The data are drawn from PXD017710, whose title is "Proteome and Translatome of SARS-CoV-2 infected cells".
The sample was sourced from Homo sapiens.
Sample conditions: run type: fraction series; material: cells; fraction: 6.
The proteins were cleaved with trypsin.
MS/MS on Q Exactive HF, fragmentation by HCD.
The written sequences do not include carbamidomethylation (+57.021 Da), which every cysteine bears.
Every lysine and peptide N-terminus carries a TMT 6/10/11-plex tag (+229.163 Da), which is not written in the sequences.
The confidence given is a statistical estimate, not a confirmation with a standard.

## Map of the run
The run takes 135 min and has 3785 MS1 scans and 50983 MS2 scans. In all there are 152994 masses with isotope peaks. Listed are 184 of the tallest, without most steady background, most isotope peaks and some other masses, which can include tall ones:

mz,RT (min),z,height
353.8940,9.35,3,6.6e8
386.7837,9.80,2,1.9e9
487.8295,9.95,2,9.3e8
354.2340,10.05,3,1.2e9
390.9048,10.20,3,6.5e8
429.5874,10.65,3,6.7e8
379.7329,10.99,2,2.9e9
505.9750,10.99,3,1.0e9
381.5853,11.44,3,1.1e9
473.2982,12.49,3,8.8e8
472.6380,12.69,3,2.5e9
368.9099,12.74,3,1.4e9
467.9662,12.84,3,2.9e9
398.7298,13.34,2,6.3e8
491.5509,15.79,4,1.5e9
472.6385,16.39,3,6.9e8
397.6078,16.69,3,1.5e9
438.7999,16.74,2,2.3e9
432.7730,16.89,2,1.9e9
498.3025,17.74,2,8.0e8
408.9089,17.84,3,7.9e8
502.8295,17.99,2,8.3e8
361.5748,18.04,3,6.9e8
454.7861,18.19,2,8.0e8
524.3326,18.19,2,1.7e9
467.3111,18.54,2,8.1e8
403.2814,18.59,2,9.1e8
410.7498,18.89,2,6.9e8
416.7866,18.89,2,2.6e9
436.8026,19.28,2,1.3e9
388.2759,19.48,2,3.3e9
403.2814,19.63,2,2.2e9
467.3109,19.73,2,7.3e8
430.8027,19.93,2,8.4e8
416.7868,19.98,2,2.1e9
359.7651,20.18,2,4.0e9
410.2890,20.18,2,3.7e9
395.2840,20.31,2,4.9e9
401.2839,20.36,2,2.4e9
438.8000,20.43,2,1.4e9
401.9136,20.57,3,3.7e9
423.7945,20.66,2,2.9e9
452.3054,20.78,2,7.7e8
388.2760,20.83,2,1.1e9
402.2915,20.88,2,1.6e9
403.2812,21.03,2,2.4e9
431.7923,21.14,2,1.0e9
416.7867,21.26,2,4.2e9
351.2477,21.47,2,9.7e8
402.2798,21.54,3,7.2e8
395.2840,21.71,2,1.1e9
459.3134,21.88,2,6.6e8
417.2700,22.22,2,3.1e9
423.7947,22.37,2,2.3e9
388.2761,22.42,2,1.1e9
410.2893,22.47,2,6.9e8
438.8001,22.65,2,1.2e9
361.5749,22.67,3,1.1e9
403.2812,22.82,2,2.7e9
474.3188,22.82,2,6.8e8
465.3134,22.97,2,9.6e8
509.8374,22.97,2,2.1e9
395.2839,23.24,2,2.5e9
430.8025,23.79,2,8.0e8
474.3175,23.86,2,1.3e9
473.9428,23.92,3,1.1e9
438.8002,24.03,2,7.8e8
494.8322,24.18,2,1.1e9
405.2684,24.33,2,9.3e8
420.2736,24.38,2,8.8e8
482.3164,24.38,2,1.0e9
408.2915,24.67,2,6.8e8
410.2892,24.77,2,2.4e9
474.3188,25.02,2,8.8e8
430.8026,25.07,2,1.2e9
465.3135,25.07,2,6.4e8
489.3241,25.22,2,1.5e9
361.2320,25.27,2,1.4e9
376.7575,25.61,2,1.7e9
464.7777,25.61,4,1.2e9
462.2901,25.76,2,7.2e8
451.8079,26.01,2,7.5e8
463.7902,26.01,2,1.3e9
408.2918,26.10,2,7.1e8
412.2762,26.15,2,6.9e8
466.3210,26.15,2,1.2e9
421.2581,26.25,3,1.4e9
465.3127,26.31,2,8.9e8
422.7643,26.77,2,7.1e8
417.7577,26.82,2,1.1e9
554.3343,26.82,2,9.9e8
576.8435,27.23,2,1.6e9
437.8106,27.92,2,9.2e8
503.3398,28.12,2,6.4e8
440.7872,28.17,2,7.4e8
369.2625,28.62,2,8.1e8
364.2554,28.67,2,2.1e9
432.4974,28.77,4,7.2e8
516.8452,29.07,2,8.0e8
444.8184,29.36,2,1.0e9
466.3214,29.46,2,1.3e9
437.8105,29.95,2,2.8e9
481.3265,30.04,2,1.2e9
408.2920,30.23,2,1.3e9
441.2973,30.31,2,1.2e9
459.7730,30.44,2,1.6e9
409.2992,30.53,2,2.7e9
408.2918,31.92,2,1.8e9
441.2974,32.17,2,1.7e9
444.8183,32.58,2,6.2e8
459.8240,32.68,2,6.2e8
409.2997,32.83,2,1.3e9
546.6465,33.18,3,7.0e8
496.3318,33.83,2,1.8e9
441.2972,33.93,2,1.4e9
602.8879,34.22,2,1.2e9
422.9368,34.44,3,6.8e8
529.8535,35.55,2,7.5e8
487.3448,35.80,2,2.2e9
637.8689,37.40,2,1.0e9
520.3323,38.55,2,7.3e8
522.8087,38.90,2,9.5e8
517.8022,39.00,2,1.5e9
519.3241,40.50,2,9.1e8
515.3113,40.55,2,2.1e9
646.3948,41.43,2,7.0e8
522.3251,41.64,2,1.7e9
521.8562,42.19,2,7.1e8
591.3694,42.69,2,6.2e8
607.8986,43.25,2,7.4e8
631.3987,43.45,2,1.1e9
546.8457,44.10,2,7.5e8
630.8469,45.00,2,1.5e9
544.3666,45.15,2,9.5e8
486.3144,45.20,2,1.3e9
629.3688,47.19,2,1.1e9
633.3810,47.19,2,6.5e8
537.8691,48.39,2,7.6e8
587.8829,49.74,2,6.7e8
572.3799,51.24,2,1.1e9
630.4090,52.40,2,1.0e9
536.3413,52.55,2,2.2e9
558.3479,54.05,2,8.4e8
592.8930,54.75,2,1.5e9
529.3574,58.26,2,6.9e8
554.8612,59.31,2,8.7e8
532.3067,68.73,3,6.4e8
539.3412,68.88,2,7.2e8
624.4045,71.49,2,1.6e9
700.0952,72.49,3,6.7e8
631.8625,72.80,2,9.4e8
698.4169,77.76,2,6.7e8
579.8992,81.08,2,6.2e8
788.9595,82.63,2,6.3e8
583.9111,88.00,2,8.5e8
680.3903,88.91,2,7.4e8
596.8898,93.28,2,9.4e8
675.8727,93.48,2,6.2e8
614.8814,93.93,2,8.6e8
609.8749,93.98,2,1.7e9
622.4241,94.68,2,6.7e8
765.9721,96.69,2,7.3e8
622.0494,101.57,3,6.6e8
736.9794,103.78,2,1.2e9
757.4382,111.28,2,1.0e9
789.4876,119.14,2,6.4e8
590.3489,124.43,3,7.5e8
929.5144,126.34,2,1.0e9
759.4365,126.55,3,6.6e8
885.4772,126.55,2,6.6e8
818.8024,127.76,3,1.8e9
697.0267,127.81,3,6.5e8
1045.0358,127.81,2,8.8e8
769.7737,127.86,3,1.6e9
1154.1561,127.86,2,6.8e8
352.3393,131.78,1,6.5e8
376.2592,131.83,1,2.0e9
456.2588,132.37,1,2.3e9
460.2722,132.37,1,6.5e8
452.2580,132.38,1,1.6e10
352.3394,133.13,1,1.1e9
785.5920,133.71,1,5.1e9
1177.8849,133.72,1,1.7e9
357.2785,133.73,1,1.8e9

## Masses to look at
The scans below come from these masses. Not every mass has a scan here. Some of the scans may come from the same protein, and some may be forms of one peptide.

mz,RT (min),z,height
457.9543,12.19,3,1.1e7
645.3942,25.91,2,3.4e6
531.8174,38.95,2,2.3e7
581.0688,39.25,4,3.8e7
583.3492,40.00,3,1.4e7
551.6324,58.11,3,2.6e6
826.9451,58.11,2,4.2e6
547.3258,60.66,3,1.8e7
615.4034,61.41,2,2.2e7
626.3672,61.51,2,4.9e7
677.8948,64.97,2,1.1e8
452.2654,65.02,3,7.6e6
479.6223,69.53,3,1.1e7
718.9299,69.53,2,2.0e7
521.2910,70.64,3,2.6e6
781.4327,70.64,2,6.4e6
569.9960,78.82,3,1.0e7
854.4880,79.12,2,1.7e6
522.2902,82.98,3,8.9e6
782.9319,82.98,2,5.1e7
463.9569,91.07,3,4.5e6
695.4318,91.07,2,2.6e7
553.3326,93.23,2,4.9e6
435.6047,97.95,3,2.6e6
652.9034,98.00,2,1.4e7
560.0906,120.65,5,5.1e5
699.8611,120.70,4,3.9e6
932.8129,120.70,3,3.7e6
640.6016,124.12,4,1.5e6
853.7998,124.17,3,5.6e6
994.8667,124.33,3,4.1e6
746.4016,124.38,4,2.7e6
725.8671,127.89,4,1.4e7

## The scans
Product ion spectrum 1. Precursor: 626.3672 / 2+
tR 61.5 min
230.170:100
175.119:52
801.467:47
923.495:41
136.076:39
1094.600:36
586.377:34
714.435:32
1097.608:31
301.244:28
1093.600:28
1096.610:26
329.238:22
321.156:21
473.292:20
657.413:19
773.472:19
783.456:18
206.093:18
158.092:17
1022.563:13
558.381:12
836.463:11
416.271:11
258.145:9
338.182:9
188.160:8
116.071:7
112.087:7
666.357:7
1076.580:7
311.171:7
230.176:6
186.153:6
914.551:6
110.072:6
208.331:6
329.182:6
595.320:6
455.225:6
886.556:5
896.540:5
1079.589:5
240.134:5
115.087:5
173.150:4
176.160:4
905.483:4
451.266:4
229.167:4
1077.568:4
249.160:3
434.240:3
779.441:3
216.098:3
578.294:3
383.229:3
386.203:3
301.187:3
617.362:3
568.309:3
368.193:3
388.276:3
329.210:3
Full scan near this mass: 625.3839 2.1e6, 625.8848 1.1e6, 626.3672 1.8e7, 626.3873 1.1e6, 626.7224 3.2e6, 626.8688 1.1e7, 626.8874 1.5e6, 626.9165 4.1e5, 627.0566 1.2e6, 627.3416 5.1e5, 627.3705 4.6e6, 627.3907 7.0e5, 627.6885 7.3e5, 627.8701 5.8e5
Fragment matches:
175.12	y1 +R
338.18	y2 +Y
451.27	y3 +I
595.32	y5 +GS
666.36	y6 +A
779.44	y7 +L
836.46	y8 +G
923.50	y9 +S
329.24	b1 +V
416.27	b2 +S
473.29	b3 +G
586.38	b4 +L
657.41	b5 +A
714.44	b6 +G
801.47	b7 +S
914.55	b8 +I
158.09	y1-NH3
321.16	y2-NH3
434.24	y3-NH3
578.29	y5-NH3
905.48	y9-H2O
783.46	b7-H2O
896.54	b8-H2O
301.24	a1
388.28	a2
558.38	a4
773.47	a7
886.56	a8
617.36	precursor-H2O++
216.10	AGS internal
240.13	SGL-H2O internal
258.15	SGL internal
329.18	SGLA internal
112.09	imm R-NH3
136.08	imm Y
230.17	whole tag
Top hit: VSGLAGSIYR
Confidence: 0.99
Competing matches: none close

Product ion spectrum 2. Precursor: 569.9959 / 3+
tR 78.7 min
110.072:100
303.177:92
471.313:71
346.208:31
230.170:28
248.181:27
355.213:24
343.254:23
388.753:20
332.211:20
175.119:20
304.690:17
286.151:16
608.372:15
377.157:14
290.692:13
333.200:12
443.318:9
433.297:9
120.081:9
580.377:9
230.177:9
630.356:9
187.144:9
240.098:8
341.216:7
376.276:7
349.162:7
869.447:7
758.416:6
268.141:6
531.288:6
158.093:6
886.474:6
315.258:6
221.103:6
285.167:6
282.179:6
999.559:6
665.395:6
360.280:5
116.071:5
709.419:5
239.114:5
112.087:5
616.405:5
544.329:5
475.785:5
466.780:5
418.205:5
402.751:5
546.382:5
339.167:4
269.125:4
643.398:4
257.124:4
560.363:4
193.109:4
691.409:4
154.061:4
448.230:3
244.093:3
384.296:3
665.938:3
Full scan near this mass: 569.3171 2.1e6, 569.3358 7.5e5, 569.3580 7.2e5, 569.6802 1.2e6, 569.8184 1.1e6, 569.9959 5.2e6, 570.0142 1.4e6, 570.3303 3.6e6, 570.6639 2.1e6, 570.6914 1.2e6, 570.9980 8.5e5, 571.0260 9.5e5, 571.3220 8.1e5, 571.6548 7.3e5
Fragment matches:
175.12	y1 +R
303.18	y2 +Q
418.21	y3 +D
531.29	y4 +L
630.36	y5 +V
758.42	y6 +Q
886.47	y7 +Q
999.56	y8 +L
343.25	b1 +L
471.31	b2 +Q
608.37	b3 +H
304.69	b3++
709.42	b4 +T
355.21	b4++
475.79	b6++ +LQ
158.09	y1-NH3
285.17	y2-H2O
286.15	y2-NH3
869.45	y7-NH3
691.41	b4-H2O
346.21	b4-H2O++
402.75	b5-H2O++
466.78	b6-H2O++
315.26	a1
443.32	a2
580.38	a3
221.10	HT-H2O internal
239.11	HT internal
244.09	DQ internal
257.12	QQ internal
341.22	QVL internal
110.07	imm H
112.09	imm R-NH3
230.17	whole tag
Top hit: LQHTLQQVLDQR
Confidence: 0.99
Competing matches: none close

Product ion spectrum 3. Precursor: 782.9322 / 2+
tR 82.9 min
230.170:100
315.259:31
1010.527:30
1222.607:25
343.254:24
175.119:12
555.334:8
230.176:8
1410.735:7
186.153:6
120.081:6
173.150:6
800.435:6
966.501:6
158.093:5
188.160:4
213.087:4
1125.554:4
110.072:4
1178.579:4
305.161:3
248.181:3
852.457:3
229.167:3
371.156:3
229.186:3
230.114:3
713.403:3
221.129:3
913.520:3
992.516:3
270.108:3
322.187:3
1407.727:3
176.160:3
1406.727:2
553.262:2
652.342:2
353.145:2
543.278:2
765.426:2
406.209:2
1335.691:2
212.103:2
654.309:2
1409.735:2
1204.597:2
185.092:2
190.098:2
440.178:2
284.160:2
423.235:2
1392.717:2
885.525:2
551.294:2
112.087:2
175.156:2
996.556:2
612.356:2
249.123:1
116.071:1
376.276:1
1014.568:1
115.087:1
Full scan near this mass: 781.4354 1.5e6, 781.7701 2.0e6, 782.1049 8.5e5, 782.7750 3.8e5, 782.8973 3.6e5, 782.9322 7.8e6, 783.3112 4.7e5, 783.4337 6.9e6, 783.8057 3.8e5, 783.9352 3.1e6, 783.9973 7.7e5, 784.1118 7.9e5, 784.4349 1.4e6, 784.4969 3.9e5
Fragment matches:
175.12	y1 +R
322.19	y2 +F
423.24	y3 +T
551.29	y4 +Q
652.34	y5 +T
765.43	y6 +L
852.46	y7 +S
1010.53	y9 +GT
1125.55	y10 +D
1222.61	y11 +P
343.25	b1 +L
555.33	b3 +PD
612.36	b4 +G
713.40	b5 +T
800.44	b6 +S
913.52	b7 +L
1014.57	b8 +T
158.09	y1-NH3
305.16	y2-NH3
406.21	y3-NH3
992.52	y9-H2O
1204.60	y11-H2O
996.56	b8-H2O
315.26	a1
885.53	a7
185.09	PD-CO internal
212.10	TQ-H2O internal
213.09	PD internal
221.13	TF-CO internal
230.11	TQ internal
249.12	TF internal
270.11	PDG internal
371.16	PDGT internal
112.09	imm R-NH3
120.08	imm F
230.17	whole tag
Top hit: LPDGTSLTQTFR
Confidence: 0.99
Competing matches: none close

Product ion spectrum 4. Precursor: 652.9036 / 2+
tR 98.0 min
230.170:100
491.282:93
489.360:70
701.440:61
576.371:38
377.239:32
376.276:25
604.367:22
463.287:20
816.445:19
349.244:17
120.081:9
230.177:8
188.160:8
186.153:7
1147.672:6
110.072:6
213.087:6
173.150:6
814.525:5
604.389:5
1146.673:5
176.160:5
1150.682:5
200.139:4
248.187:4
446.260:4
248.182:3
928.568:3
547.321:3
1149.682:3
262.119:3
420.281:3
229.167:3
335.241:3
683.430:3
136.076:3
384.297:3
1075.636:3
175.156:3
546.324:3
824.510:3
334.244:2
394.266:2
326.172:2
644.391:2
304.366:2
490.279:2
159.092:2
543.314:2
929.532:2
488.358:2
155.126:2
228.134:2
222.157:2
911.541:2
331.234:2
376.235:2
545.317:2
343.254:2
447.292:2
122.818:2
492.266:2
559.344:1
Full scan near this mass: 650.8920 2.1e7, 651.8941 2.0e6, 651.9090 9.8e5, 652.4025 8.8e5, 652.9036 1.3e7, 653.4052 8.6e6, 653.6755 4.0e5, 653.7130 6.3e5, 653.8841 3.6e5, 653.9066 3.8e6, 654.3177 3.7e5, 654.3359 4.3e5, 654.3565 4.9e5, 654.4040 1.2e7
Fragment matches:
376.28	y1 +K
489.36	y2 +L
604.39	y3 +D
701.44	y4 +P
814.53	y5 +I
928.57	y6 +N
377.24	b1 +F
491.28	b2 +N
604.37	b3 +I
816.45	b5 +PD
929.53	b6 +L
683.43	y4-H2O
911.54	y6-NH3
349.24	a1
463.29	a2
576.37	a3
644.39	precursor-NH3++
200.14	NI-CO internal
213.09	PD internal
228.13	NI internal
326.17	IPD internal
120.08	imm F
230.17	whole tag
Top hit: FNIPDLK
Confidence: 0.99
Competing matches: none close

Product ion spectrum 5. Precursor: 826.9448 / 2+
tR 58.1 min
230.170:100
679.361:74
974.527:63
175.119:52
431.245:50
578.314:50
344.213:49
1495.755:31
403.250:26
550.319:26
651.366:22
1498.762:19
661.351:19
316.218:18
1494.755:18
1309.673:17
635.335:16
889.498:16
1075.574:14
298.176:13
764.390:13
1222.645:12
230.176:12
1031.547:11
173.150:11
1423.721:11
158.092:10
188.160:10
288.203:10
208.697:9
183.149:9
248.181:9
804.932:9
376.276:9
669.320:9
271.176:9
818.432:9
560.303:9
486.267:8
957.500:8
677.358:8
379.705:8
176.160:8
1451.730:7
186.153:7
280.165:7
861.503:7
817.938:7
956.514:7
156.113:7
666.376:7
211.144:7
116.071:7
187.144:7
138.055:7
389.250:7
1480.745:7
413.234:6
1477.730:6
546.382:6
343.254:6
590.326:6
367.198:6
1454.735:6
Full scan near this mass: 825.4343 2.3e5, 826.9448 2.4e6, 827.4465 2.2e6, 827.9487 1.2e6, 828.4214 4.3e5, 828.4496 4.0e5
Fragment matches:
175.12	y1 +R
288.20	y2 +I
389.25	y3 +T
590.33	y5 +SN
677.36	y6 +S
764.39	y7 +S
974.53	y9 +PL
1075.57	y10 +T
1222.65	y11 +F
1309.67	y12 +S
344.21	b1 +N
431.25	b2 +S
578.31	b3 +F
679.36	b4 +T
889.50	b6 +PL
158.09	y1-NH3
271.18	y2-NH3
486.27	y4-NH3
956.51	y9-H2O
957.50	y9-NH3
413.23	b2-H2O
560.30	b3-H2O
661.35	b4-H2O
316.22	a1
403.25	a2
550.32	a3
651.37	a4
861.50	a6
817.94	precursor-H2O++
818.43	precursor-NH3++
183.15	PL-CO internal
211.14	PL internal
280.17	PLS-H2O internal
298.18	PLS internal
230.17	whole tag
Top hit: NSFTPLSSSNTIR
Confidence: 0.99
Competing matches: none close

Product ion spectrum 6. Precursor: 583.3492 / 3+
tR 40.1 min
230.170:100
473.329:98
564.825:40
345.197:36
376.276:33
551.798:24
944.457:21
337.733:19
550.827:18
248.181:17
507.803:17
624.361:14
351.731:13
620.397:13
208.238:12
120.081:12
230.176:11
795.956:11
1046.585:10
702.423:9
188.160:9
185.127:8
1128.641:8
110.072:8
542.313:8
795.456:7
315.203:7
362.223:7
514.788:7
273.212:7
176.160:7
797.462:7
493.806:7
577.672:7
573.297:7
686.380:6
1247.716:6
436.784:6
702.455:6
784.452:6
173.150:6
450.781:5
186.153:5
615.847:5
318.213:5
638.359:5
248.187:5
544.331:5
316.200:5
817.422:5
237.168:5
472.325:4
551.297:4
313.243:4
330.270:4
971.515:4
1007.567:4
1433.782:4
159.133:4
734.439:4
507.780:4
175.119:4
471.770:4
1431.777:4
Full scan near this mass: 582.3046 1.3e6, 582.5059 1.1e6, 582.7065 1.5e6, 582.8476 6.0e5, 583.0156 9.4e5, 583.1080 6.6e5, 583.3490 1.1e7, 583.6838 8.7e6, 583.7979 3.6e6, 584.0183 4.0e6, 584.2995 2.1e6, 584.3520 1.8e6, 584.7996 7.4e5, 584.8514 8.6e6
Fragment matches:
376.28	y1 +K
473.33	y2 +P
237.17	y2++
620.40	y3 +F
734.44	y4 +N
1046.59	y7 +PTN
702.42	y8++ +K
345.20	b1 +D
702.46	b2 +K
351.73	b2++
450.78	b4++ +PT
507.80	b5++ +N
1128.64	b6 +N
564.83	b6++
638.36	b7++ +F
514.79	y7-H2O++
577.67	precursor-NH3+++
120.08	imm F
230.17	whole tag
Top hit: DKPTNNFPK
Confidence: 0.99
Competing matches: none close

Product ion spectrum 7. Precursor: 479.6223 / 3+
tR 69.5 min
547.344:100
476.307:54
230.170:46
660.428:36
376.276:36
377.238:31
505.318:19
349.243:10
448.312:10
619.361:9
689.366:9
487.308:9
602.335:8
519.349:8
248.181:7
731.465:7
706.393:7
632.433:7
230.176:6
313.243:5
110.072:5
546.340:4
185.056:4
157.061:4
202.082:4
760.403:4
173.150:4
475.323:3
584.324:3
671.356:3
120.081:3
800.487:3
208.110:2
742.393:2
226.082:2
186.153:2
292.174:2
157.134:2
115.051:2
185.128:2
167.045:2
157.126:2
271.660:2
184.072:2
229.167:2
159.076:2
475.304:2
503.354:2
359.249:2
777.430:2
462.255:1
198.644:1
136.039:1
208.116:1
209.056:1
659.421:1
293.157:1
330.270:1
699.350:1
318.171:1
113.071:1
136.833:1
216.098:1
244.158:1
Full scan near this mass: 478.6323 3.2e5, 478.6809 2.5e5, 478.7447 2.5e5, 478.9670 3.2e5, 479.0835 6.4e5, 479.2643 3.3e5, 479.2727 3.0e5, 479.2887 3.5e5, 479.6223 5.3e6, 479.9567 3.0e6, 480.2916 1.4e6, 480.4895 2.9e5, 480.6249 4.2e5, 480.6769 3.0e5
Fragment matches:
376.28	y1 +K
505.32	y2 +E
619.36	y3 +N
706.39	y4 +S
777.43	y5 +A
377.24	b1 +F
476.31	b2 +V
547.34	b3 +A
660.43	b4 +L
731.47	b5 +A
359.25	y1-NH3
487.31	y2-H2O
244.16	y2-H2O++
602.34	y3-NH3
689.37	y4-NH3
760.40	y5-NH3
800.49	b6-H2O
349.24	a1
448.31	a2
519.35	a3
632.43	a4
157.13	AL-CO internal
159.08	AS internal
184.07	SN-H2O internal
185.13	AL internal
202.08	SN internal
120.08	imm F
230.17	whole tag
Top hit: FVALASNEK
Confidence: 0.99
Competing matches: none close

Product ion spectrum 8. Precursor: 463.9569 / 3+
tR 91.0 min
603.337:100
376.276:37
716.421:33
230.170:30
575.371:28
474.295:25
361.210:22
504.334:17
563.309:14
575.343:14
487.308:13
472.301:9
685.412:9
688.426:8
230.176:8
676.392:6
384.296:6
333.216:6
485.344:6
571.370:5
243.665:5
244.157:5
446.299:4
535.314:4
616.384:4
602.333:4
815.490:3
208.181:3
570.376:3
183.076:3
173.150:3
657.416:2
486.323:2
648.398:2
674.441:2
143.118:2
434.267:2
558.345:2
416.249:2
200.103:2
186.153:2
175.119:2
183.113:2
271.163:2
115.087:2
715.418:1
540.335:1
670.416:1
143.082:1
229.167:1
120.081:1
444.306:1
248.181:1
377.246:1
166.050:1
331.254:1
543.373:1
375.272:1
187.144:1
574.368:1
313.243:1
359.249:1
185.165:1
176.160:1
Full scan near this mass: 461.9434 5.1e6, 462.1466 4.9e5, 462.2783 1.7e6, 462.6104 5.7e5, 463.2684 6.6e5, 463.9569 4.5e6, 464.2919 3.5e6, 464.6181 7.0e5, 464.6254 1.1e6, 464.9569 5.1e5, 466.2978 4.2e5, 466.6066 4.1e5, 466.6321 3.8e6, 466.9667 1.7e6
Fragment matches:
376.28	y1 +K
504.33	y2 +Q
575.37	y3 +A
674.44	y4 +V
361.21	b1 +M
474.30	b2 +L
603.34	b3 +E
716.42	b4 +L
815.49	b5 +V
359.25	y1-NH3
486.32	y2-H2O
487.31	y2-NH3
244.16	y2-NH3++
558.35	y3-NH3
657.42	y4-NH3
333.22	a1
446.30	a2
575.34	a3
688.43	a4
200.10	AQ internal
230.17	whole tag
Top hit: MLELVAQK
Confidence: 0.99
Competing matches: none close

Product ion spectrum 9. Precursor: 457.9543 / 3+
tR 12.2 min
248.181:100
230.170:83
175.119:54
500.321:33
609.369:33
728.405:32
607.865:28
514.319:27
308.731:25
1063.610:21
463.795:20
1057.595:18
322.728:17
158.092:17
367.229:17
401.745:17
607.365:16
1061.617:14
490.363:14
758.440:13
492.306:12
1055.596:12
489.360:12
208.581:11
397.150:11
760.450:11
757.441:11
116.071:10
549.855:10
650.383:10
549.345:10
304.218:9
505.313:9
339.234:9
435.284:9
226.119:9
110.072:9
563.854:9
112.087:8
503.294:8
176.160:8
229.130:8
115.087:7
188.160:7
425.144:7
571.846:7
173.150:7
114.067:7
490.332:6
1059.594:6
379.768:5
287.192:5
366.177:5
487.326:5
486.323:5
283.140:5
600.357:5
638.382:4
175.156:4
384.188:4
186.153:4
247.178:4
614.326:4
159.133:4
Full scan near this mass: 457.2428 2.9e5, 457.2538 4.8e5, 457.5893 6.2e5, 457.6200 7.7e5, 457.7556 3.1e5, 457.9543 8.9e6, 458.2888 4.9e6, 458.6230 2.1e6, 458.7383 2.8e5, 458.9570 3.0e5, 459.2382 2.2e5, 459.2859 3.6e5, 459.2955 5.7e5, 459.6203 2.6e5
Fragment matches:
175.12	y1 +R
503.29	y5
728.41	y7 +PQ
287.19	b1 +G
322.73	b2++ +K
435.28	b4++ +PQ
463.80	b5++ +G
514.32	b6++ +T
563.85	b7++ +V
158.09	y1-NH3
229.13	y2-NH3
614.33	y6-NH3
505.31	b6-H2O++
283.14	PQG internal
384.19	PQGT internal
112.09	imm R-NH3
230.17	whole tag
Top hit: GKPQGTVAR
Confidence: 0.99
Competing matches: none close

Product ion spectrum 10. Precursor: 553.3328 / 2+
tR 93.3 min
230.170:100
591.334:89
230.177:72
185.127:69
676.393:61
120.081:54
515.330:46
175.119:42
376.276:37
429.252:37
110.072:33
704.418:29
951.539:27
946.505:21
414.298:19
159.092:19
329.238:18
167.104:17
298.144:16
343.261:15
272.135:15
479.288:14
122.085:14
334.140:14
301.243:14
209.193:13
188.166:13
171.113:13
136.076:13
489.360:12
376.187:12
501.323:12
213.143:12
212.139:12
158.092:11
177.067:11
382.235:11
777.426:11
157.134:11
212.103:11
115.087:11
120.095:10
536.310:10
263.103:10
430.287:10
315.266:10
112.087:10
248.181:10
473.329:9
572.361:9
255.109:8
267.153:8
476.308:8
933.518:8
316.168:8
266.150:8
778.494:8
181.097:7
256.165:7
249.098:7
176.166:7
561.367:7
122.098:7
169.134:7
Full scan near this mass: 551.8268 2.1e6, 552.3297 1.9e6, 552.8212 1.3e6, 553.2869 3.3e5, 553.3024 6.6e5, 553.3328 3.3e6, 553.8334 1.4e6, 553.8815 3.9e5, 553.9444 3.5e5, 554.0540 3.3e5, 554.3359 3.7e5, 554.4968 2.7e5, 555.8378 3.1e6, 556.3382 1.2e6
Fragment matches:
175.12	y1 +R
515.33	y4 +LLN
777.43	y6 +FD
329.24	b1 +V
476.31	b2 +F
591.33	b3 +D
704.42	b4 +L
158.09	y1-NH3
272.14	y2-NH3
301.24	a1
376.19	FDL internal
112.09	imm R-NH3
120.08	imm F
230.17	whole tag
Top hit: VFDLLNR
Confidence: 0.95
Competing matches: none close

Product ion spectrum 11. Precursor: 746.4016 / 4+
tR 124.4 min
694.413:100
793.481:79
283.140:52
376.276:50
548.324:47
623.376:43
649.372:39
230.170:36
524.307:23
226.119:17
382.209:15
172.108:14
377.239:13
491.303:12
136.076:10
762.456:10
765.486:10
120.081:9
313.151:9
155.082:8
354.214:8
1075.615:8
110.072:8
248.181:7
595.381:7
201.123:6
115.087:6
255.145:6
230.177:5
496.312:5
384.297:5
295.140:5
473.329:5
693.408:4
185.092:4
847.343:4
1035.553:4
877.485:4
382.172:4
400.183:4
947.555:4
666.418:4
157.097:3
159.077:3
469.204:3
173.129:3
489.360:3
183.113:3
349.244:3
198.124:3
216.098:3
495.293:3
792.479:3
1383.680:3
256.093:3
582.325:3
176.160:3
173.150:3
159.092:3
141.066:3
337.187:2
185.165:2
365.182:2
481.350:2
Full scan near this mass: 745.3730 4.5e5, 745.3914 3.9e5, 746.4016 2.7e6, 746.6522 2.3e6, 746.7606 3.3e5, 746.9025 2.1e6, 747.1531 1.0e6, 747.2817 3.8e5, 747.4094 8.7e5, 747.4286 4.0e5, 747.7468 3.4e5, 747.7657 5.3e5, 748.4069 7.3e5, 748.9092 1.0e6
Fragment matches:
376.28	y1 +K
491.30	y2 +D
548.32	y3 +G
649.37	y4 +T
762.46	y5 +L
877.49	y6 +D
1035.55	y8 +GT
1383.68	y12
377.24	b1 +F
524.31	b2 +F
623.38	b3 +V
694.41	b4 +A
793.48	b5 +V
947.56	b7 +PG
1075.62	b8 +Q
349.24	a1
496.31	a2
595.38	a3
666.42	a4
765.49	a5
141.07	GT-H2O internal
155.08	PG internal
157.10	SP-CO internal
159.08	GT internal
173.13	IS-CO internal
183.11	IS-H2O internal
185.09	SP internal
198.12	PQ-CO internal
201.12	IS internal
216.10	QS internal
226.12	PQ internal
283.14	PGQ internal
295.14	SPQ-H2O internal
313.15	SPQ internal
382.21	VPGQ internal
400.18	SPQS internal
495.29	PGQVI internal
582.33	PGQVIS internal
120.08	imm F
230.17	whole tag
Top hit: FFVAVPGQVISPQSSSSGTDLTGDK
Confidence: 0.99
Competing matches: none close

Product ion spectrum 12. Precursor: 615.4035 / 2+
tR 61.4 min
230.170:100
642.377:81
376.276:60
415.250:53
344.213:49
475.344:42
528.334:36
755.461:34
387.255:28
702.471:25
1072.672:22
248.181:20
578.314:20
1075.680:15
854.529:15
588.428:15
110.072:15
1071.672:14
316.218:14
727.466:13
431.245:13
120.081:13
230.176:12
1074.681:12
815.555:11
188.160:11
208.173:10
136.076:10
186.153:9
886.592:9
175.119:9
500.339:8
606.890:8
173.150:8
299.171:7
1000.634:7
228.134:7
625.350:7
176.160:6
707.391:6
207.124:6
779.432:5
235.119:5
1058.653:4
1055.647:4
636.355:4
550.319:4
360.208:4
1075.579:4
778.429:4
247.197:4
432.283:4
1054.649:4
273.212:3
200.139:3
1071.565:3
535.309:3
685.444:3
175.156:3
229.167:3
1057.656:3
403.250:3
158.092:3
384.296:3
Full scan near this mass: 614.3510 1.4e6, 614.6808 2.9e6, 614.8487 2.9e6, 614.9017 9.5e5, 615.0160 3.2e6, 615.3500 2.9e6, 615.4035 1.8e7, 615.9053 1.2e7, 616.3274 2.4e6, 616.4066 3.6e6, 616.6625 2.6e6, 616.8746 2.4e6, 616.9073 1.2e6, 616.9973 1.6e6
Fragment matches:
376.28	y1 +K
475.34	y2 +V
588.43	y3 +I
702.47	y4 +N
815.56	y5 +L
886.59	y6 +A
344.21	b1 +N
415.25	b2 +A
528.33	b3 +L
642.38	b4 +N
755.46	b5 +I
854.53	b6 +V
685.44	y4-NH3
625.35	b4-NH3
316.22	a1
387.26	a2
500.34	a3
727.47	a5
606.89	precursor-NH3++
200.14	LN-CO internal
228.13	LN internal
299.17	ALN internal
230.17	whole tag
Top hit: NALNIVK
Confidence: 0.99
Competing matches: none close

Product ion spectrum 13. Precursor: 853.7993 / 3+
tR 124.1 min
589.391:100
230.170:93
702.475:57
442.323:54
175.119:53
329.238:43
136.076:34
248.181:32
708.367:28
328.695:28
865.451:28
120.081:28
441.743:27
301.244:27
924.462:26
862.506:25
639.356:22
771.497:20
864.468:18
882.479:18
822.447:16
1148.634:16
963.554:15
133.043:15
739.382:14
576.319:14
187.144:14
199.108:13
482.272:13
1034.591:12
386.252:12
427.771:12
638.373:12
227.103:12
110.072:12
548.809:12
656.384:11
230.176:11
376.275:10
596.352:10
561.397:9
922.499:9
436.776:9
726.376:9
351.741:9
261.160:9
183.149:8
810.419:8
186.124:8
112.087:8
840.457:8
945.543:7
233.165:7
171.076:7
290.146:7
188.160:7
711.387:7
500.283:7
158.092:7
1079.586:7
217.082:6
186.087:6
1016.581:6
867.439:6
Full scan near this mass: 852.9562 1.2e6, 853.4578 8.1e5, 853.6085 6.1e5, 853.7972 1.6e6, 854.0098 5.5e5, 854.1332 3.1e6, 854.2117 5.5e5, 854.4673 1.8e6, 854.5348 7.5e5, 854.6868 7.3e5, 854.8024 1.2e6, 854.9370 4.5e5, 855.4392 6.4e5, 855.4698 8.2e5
Fragment matches:
175.12	y1 +R
290.15	y2 +D
656.38	y5 +PLR
328.70	y5++
882.48	y7 +PE
441.74	y7++
548.81	y9++ +TI
329.24	b1 +V
442.32	b2 +L
589.39	b3 +F
702.48	b4 +I
862.51	b5 +C
963.55	b6 +T
1034.59	b7 +A
1148.63	b8 +N
158.09	y1-NH3
638.37	y5-H2O
639.36	y5-NH3
864.47	y7-H2O
865.45	y7-NH3
1079.59	y9-NH3
945.54	b6-H2O
1016.58	b7-H2O
301.24	a1
561.40	a3
186.09	AN internal
199.11	PE-CO internal
217.08	TD internal
227.10	PE internal
233.17	LF-CO internal
261.16	LF internal
482.27	PLRD internal
708.37	PEPLRD internal
112.09	imm R-NH3
120.08	imm F
133.04	imm C(cam)
230.17	whole tag
Top hit: VLFICTANVTDTIPEPLRDR
Confidence: 0.99
Competing matches: none close

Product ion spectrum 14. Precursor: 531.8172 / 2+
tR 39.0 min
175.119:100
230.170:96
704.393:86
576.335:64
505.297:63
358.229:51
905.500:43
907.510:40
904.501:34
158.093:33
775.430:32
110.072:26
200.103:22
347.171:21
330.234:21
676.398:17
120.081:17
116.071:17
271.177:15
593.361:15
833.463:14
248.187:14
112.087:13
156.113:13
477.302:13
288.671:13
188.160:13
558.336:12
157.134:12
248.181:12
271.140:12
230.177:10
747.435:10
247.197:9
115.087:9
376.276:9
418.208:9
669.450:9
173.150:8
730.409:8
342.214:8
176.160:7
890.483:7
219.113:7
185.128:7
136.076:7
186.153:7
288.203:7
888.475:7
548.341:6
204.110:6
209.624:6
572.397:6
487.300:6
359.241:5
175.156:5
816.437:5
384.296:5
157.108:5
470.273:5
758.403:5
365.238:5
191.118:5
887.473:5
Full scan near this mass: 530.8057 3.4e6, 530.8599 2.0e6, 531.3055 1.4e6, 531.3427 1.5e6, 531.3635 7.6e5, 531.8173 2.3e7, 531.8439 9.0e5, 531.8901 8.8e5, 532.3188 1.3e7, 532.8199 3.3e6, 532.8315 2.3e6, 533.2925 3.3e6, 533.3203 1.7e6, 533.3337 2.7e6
Fragment matches:
175.12	y1 +R
288.20	y2 +L
359.24	y3 +A
487.30	y4 +Q
558.34	y5 +A
358.23	b1 +Q
505.30	b2 +F
576.34	b3 +A
704.39	b4 +Q
775.43	b5 +A
157.11	y1-H2O
158.09	y1-NH3
271.18	y2-NH3
342.21	y3-NH3
470.27	y4-NH3
758.40	b5-NH3
330.23	a1
477.30	a2
548.34	a3
676.40	a4
747.44	a5
157.13	AL-CO internal
185.13	AL internal
191.12	FA-CO internal
200.10	AQ internal
219.11	FA internal
271.14	AQA internal
347.17	FAQ internal
418.21	FAQA internal
112.09	imm R-NH3
120.08	imm F
230.17	whole tag
Top hit: QFAQALR
Confidence: 0.99
Competing matches: none close

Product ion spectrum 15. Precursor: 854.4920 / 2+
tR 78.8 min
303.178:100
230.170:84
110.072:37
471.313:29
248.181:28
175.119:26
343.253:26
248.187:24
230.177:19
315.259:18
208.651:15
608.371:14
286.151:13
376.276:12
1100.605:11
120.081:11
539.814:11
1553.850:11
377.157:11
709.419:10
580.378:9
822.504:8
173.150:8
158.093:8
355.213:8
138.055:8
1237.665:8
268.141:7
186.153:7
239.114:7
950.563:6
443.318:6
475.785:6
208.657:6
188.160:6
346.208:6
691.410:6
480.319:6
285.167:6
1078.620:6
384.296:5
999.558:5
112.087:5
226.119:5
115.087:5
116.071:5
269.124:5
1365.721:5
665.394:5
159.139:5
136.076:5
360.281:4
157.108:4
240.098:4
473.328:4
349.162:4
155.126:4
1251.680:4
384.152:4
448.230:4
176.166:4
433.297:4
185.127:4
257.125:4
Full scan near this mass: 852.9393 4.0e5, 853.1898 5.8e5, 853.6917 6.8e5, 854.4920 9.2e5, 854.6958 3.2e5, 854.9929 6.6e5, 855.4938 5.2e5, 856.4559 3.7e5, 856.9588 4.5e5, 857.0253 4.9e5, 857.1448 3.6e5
The same neutral mass as scan 2, at another charge and at about the same time. Shared peaks include that scan's b1, b2, b3, b4, b6++, y1, y2 and y8.
Fragment matches:
175.12	y1 +R
303.18	y2 +Q
999.56	y8
1100.61	y9 +T
1237.67	y10 +H
1365.72	y11 +Q
343.25	b1 +L
471.31	b2 +Q
608.37	b3 +H
709.42	b4 +T
822.50	b5 +L
950.56	b6 +Q
475.79	b6++
1078.62	b7 +Q
539.81	b7++
157.11	y1-H2O
158.09	y1-NH3
285.17	y2-H2O
286.15	y2-NH3
691.41	b4-H2O
315.26	a1
443.32	a2
580.38	a3
239.11	HT internal
257.13	QQ internal
110.07	imm H
112.09	imm R-NH3
230.17	whole tag
Top hit: LQHTLQQVLDQR
Confidence: 0.99
Competing matches: none close

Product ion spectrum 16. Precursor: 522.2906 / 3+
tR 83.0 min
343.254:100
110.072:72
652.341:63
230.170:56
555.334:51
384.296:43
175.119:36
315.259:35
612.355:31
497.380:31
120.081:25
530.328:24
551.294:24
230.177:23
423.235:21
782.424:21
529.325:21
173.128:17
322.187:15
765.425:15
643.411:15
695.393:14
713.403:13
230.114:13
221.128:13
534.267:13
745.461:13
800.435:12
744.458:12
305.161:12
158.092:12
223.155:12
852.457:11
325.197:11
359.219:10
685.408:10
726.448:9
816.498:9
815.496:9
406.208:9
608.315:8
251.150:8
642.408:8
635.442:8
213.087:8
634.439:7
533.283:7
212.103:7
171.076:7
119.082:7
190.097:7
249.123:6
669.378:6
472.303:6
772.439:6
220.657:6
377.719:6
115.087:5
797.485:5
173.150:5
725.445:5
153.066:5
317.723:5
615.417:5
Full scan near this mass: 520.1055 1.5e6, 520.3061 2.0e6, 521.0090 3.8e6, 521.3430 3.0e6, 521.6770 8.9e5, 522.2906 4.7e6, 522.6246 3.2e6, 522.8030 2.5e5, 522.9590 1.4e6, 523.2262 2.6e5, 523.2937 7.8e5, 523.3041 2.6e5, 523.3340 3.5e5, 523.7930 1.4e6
Same neutral mass as scan 3, at another charge and at about the same time. The peaks in common include that scan's b6, y1, y2, y3, y4, y5, y6 and y7.
Fragment matches:
175.12	y1 +R
322.19	y2 +F
423.24	y3 +T
551.29	y4 +Q
652.34	y5 +T
765.43	y6 +L
852.46	y7 +S
343.25	b1 +L
555.33	b3 +PD
612.36	b4 +G
713.40	b5 +T
800.44	b6 +S
158.09	y1-NH3
305.16	y2-NH3
406.21	y3-NH3
533.28	y4-H2O
534.27	y4-NH3
695.39	b5-H2O
782.42	b6-H2O
315.26	a1
685.41	a5
772.44	a6
212.10	TQ-H2O internal
213.09	PD internal
221.13	TF-CO internal
230.11	TQ internal
249.12	TF internal
120.08	imm F
230.17	whole tag
Top hit: LPDGTSLTQTFR
Confidence: 0.99
Competing matches: none close

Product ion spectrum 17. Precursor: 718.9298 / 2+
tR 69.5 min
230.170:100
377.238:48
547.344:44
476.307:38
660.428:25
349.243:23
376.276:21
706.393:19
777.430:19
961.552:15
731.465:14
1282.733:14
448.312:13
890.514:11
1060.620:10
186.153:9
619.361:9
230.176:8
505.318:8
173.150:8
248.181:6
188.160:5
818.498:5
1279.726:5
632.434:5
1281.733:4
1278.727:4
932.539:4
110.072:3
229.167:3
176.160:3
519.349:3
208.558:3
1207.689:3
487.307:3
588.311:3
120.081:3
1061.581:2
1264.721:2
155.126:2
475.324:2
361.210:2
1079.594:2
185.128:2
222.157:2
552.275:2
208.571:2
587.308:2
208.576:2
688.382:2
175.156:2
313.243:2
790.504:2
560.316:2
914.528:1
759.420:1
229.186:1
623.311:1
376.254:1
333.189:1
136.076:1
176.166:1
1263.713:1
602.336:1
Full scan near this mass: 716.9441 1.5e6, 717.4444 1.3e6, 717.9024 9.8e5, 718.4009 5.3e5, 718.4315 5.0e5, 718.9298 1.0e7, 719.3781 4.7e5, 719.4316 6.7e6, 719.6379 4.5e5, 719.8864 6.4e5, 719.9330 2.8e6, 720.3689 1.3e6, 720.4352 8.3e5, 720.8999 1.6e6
Same neutral mass as scan 7, in a different charge state and at about the same time. Recurring here: that scan's b3, b4, b5, y1, y2, y3, y4 and y5.
Fragment matches:
376.28	y1 +K
505.32	y2 +E
619.36	y3 +N
706.39	y4 +S
777.43	y5 +A
890.51	y6 +L
961.55	y7 +A
1060.62	y8 +V
377.24	b1 +F
476.31	b2 +V
547.34	b3 +A
660.43	b4 +L
731.47	b5 +A
818.50	b6 +S
932.54	b7 +N
1061.58	b8 +E
487.31	y2-H2O
602.34	y3-NH3
688.38	y4-H2O
759.42	y5-H2O
914.53	b7-H2O
349.24	a1
448.31	a2
519.35	a3
632.43	a4
790.50	a6
185.13	AL internal
120.08	imm F
230.17	whole tag
Top hit: FVALASNEK
Confidence: 0.99
Competing matches: none close

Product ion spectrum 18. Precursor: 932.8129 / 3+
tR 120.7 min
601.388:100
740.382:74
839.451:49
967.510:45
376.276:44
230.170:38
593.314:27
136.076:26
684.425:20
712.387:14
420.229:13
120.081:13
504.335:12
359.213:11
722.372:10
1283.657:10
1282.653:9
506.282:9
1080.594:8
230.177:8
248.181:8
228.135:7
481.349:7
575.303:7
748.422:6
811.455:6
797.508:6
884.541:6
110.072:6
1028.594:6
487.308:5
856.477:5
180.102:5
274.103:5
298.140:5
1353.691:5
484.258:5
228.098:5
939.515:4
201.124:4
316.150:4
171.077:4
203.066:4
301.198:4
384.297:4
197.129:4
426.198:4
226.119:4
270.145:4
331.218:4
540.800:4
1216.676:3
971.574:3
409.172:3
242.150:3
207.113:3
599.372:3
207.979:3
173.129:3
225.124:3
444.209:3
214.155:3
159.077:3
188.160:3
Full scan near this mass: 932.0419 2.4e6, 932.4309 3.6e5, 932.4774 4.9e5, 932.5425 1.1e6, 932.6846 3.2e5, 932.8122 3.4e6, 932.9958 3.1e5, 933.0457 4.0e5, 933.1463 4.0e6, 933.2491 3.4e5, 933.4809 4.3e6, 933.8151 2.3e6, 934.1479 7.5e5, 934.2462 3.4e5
Fragment matches:
376.28	y1 +K
504.34	y2 +Q
601.39	y3 +P
301.20	y3++
748.42	y4 +M[Oxidation]
722.37	y11++
359.21	b1 +E
506.28	b2 +F
593.31	b3 +S
740.38	b4 +F
839.45	b5 +V
967.51	b6 +Q
1080.59	b7 +L
1282.65	b9 +SD
1353.69	b10 +A
487.31	y2-NH3
684.43	y4-CH4SO
797.51	y5-CH4SO
884.54	y6-CH4SO
971.57	y7-CH4SO
1028.59	y8-CH4SO
1216.68	y10-CH4SO
575.30	b3-H2O
331.22	a1
712.39	a4
811.46	a5
939.52	a6
159.08	TG internal
173.13	LS-CO internal
201.12	LS internal
203.07	SD internal
214.16	QL-CO internal
226.12	PQ internal
228.14	VQ internal
242.15	QL internal
274.10	SDA internal
298.14	LSD-H2O internal
316.15	LSD internal
409.17	YSTG internal
444.21	QLSD internal
120.08	imm F
136.08	imm Y
230.17	whole tag
1283.66	b9 isotope
Top hit: EFSFVQLSDAYSTGSSLM[Oxidation]PQK
Confidence: 0.99
Competing matches: none close

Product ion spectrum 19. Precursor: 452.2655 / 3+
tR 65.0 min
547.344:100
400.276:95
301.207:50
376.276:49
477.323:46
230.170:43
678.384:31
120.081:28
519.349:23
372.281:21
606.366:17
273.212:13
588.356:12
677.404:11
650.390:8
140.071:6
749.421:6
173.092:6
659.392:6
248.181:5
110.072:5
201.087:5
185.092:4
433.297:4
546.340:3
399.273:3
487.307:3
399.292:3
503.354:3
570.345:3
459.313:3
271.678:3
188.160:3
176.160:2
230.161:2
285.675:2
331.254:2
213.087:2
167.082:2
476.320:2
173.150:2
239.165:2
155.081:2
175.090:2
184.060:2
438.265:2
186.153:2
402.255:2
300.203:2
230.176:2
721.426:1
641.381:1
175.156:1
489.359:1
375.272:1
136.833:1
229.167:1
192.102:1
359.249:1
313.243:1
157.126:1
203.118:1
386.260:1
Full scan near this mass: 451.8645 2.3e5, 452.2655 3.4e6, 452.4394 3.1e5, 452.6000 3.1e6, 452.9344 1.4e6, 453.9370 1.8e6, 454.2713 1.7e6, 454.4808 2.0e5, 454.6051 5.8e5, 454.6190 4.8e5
Fragment matches:
376.28	y1 +K
477.32	y2 +T
239.17	y2++
606.37	y3 +E
677.40	y4 +A
301.21	b1 +A
400.28	b2 +V
547.34	b3 +F
678.38	b4 +M
749.42	b5 +A
359.25	y1-NH3
459.31	y2-H2O
230.16	y2-H2O++
588.36	y3-H2O
659.39	y4-H2O
273.21	a1
372.28	a2
519.35	a3
650.39	a4
721.43	a5
173.09	AE-CO internal
201.09	AE internal
120.08	imm F
230.17	whole tag
Top hit: AVFMAETK
Confidence: 0.99
Competing matches: none close

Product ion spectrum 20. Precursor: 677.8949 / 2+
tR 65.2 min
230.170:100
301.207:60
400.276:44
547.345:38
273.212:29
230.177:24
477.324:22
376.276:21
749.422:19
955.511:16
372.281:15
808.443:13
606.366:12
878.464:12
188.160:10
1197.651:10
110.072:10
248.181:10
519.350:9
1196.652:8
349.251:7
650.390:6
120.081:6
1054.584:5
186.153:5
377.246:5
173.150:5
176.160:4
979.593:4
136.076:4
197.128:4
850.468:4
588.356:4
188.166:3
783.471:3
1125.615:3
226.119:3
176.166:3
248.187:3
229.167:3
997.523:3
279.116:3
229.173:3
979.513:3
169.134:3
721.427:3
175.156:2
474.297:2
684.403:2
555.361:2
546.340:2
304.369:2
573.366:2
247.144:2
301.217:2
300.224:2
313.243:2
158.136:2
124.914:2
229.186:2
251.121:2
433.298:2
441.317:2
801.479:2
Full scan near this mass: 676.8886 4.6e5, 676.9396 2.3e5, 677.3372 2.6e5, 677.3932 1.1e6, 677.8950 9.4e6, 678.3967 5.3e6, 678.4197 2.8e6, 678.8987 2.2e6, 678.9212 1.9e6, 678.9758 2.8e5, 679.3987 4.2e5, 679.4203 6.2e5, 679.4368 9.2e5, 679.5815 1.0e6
The same neutral mass as scan 19, at another charge and at about the same time. The peaks in common include scan 19's b1, b2, b3, b5, y1, y2 and y3.
Fragment matches:
376.28	y1 +K
477.32	y2 +T
606.37	y3 +E
808.44	y5 +MA
955.51	y6 +F
1054.58	y7 +V
301.21	b1 +A
400.28	b2 +V
547.35	b3 +F
749.42	b5 +MA
878.46	b6 +E
979.51	b7 +T
588.36	y3-H2O
273.21	a1
372.28	a2
519.35	a3
721.43	a5
850.47	a6
247.14	VF internal
251.12	FM-CO internal
279.12	FM internal
120.08	imm F
230.17	whole tag
Top hit: AVFMAETK
Confidence: 0.99
Competing matches: none close

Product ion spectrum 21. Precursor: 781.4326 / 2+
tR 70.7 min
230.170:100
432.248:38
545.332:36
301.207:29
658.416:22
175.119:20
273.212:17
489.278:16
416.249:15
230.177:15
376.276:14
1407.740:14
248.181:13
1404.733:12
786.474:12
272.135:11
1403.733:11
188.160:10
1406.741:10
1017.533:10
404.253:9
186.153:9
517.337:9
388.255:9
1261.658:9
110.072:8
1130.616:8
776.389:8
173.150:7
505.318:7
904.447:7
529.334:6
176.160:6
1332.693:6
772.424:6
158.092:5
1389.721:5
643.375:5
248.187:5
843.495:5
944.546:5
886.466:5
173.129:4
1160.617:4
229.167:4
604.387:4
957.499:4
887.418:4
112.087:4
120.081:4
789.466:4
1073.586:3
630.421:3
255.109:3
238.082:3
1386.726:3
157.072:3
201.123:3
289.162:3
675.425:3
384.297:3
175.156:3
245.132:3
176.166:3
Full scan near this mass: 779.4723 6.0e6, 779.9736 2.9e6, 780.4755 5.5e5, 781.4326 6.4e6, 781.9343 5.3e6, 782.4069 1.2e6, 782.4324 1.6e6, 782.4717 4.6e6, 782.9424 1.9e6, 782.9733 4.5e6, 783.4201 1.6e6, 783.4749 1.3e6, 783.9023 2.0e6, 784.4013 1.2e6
Fragment matches:
175.12	y1 +R
289.16	y2 +N
489.28	y4 +SL
776.39	y7 +GTE
904.45	y8 +Q
1017.53	y9 +L
1130.62	y10 +L
1261.66	y11 +M
301.21	b1 +A
432.25	b2 +M
545.33	b3 +L
658.42	b4 +L
786.47	b5 +Q
843.50	b6 +G
944.55	b7 +T
1073.59	b8 +E
1160.62	b9 +S
158.09	y1-NH3
272.14	y2-NH3
887.42	y8-NH3
273.21	a1
404.25	a2
517.34	a3
630.42	a4
772.42	precursor-H2O++
173.13	SL-CO internal
201.12	SL internal
245.13	ML internal
112.09	imm R-NH3
230.17	whole tag
Top hit: AMLLQGTESLNR
Confidence: 0.99
Competing matches: none close
Probably co-isolated: WLNENAVEK [z=2] - y1 376.28, y2 505.32, b2 529.33, y3 604.39, b3 643.38, y4 675.43, y5 789.47, b5 886.47, b6 957.50

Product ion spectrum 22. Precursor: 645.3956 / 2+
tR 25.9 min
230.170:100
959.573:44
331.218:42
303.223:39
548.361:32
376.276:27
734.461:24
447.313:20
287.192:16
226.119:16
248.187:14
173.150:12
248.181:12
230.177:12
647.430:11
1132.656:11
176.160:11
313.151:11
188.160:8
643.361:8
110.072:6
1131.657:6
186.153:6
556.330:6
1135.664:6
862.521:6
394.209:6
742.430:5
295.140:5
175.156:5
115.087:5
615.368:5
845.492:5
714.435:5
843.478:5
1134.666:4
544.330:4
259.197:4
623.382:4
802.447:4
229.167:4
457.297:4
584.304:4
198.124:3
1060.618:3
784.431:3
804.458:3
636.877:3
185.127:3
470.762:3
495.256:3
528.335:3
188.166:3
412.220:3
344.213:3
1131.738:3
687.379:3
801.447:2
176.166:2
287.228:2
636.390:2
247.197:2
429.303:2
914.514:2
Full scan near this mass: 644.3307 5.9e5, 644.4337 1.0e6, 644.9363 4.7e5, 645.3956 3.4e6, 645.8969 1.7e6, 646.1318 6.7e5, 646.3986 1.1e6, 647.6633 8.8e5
Fragment matches:
376.28	y1 +K
447.31	y2 +A
548.36	y3 +T
647.43	y4 +V
734.46	y5 +S
862.52	y6 +Q
959.57	y7 +P
331.22	b1 +T
556.33	b3 +PQ
643.36	b4 +S
742.43	b5 +V
843.48	b6 +T
914.51	b7 +A
429.30	y2-H2O
845.49	y6-NH3
303.22	a1
528.34	a3
615.37	a4
714.44	a5
636.39	precursor-H2O++
636.88	precursor-NH3++
198.12	PQ-CO internal
226.12	PQ internal
295.14	PQS-H2O internal
313.15	PQS internal
412.22	PQSV internal
584.30	PQSVTA internal
230.17	whole tag
Top hit: TPQSVTAK
Confidence: 0.99
Competing matches: none close

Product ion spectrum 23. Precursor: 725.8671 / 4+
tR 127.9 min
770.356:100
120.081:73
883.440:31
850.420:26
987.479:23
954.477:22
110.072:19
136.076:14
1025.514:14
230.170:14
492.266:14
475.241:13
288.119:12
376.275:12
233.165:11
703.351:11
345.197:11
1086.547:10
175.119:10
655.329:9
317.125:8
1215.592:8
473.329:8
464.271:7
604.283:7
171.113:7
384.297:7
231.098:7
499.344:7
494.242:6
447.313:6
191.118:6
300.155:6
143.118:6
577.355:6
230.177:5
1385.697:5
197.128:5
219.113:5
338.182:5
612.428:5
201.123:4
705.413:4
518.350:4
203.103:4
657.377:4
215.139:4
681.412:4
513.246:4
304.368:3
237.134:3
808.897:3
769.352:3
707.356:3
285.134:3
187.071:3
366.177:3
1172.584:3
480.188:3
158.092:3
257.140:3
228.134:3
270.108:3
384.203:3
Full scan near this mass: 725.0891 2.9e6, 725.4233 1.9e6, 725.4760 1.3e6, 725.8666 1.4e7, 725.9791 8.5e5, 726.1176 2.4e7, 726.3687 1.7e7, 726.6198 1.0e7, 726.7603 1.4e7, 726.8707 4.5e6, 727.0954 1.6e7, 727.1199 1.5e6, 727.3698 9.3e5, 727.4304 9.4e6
Fragment matches:
175.12	y1 +R
338.18	y2 +Y
475.24	y3 +H
604.28	y4 +E
703.35	y5 +V
850.42	y6 +F
987.48	y7 +H
494.24	y7++
1086.55	y8 +V
1215.59	y9 +E
1385.70	y11 +GL
345.20	b1 +D
492.27	b2 +F
655.33	b3 +Y
770.36	b4 +D
883.44	b5 +L
954.48	b6 +A
1025.51	b7 +A
1172.58	b8 +F
158.09	y1-NH3
464.27	a2
143.12	GL-CO internal
171.11	GL internal
187.07	EG internal
191.12	AF-CO internal
197.13	IT-H2O internal
203.10	TE-CO internal
215.14	IT internal
219.11	AF internal
231.10	TE internal
237.13	VH internal
257.14	HF-CO internal
270.11	TEG-H2O internal
285.13	HF internal
288.12	TEG internal
300.16	DLA internal
366.18	EVH internal
384.20	VHF internal
513.25	EVHF internal
110.07	imm H
120.08	imm F
136.08	imm Y
230.17	whole tag
Top hit: DFYDLAAFITEGLEVHFVEHYR
Confidence: 0.99
Competing matches: none close

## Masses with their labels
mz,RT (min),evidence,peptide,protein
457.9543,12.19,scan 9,GKPQGTVAR,RPL10 (or a close relative)
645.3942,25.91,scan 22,TPQSVTAK,MTDH
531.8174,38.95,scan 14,QFAQALR,PFKFB2
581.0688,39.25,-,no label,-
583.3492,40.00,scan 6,DKPTNNFPK,PFKFB2
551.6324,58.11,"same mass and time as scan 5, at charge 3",NSFTPLSSSNTIR,PFKFB2
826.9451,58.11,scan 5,NSFTPLSSSNTIR,PFKFB2
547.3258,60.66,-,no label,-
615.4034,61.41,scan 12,NALNIVK,SPAG9
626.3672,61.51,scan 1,VSGLAGSIYR,SPAG9 (or a close relative)
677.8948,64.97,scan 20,AVFMAETK,ASL
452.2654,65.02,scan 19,AVFMAETK,ASL
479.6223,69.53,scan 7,FVALASNEK,DFFA
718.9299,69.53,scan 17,FVALASNEK,DFFA
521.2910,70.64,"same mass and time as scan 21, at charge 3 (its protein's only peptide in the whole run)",AMLLQGTESLNR,VTI1B (rests on one peptide)
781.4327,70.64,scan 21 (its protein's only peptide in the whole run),AMLLQGTESLNR,VTI1B (rests on one peptide)
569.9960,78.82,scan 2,LQHTLQQVLDQR,DFFA
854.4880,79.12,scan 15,LQHTLQQVLDQR,DFFA
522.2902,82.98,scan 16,LPDGTSLTQTFR,UBXN1
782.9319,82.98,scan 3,LPDGTSLTQTFR,UBXN1
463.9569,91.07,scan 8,MLELVAQK,UBXN1
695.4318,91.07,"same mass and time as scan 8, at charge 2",MLELVAQK,UBXN1
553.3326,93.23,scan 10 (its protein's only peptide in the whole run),VFDLLNR,KIF2A (rests on one peptide)
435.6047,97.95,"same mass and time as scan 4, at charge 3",FNIPDLK,ATP6V1C1
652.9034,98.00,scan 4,FNIPDLK,ATP6V1C1
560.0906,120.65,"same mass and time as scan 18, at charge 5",EFSFVQLSDAYSTGSSLM[Oxidation]PQK,ASL
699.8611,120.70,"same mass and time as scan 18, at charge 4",EFSFVQLSDAYSTGSSLM[Oxidation]PQK,ASL
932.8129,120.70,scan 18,EFSFVQLSDAYSTGSSLM[Oxidation]PQK,ASL
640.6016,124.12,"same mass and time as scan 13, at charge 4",VLFICTANVTDTIPEPLRDR,LONP1
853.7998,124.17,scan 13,VLFICTANVTDTIPEPLRDR,LONP1
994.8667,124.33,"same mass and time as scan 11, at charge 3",FFVAVPGQVISPQSSSSGTDLTGDK,SPAG9
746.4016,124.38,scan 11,FFVAVPGQVISPQSSSSGTDLTGDK,SPAG9
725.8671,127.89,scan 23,DFYDLAAFITEGLEVHFVEHYR,LONP1

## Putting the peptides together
- Scans 1, 11 and 12: 3 peptides of C-Jun-amino-terminal kinase-interacting protein 4 (SPAG9, O60271). These scans cover residues 24-33, 425-431 and 1228-1252 of its 1321 residues. 1 of the peptides could also come from a close relative.
- Scans 2, 7, 15 and 17: 2 peptides of DNA fragmentation factor subunit alpha (DFFA, O00273). These scans cover residues 85-93 and 171-182 of its 331 residues.
- Scans 3, 8 and 16: 2 peptides of UBX domain-containing protein 1 (UBXN1, Q04323). These scans cover residues 98-105 and 220-231 of its 297 residues.
- Scans 5, 6 and 14: 3 peptides of 6-phosphofructo-2-kinase/fructose-2,6-bisphosphatase 2 (PFKFB2, O60825). These scans cover residues 280-286, 447-455 and 465-477 of its 505 residues.
- Scans 13 and 23: 2 peptides of Lon protease homolog, mitochondrial (LONP1, P36776). These scans cover residues 633-652 and 919-940 of its 959 residues.
- Scans 18, 19 and 20: 2 peptides of Argininosuccinate lyase (ASL, P04424). These scans cover residues 267-287 and 394-401 of its 464 residues.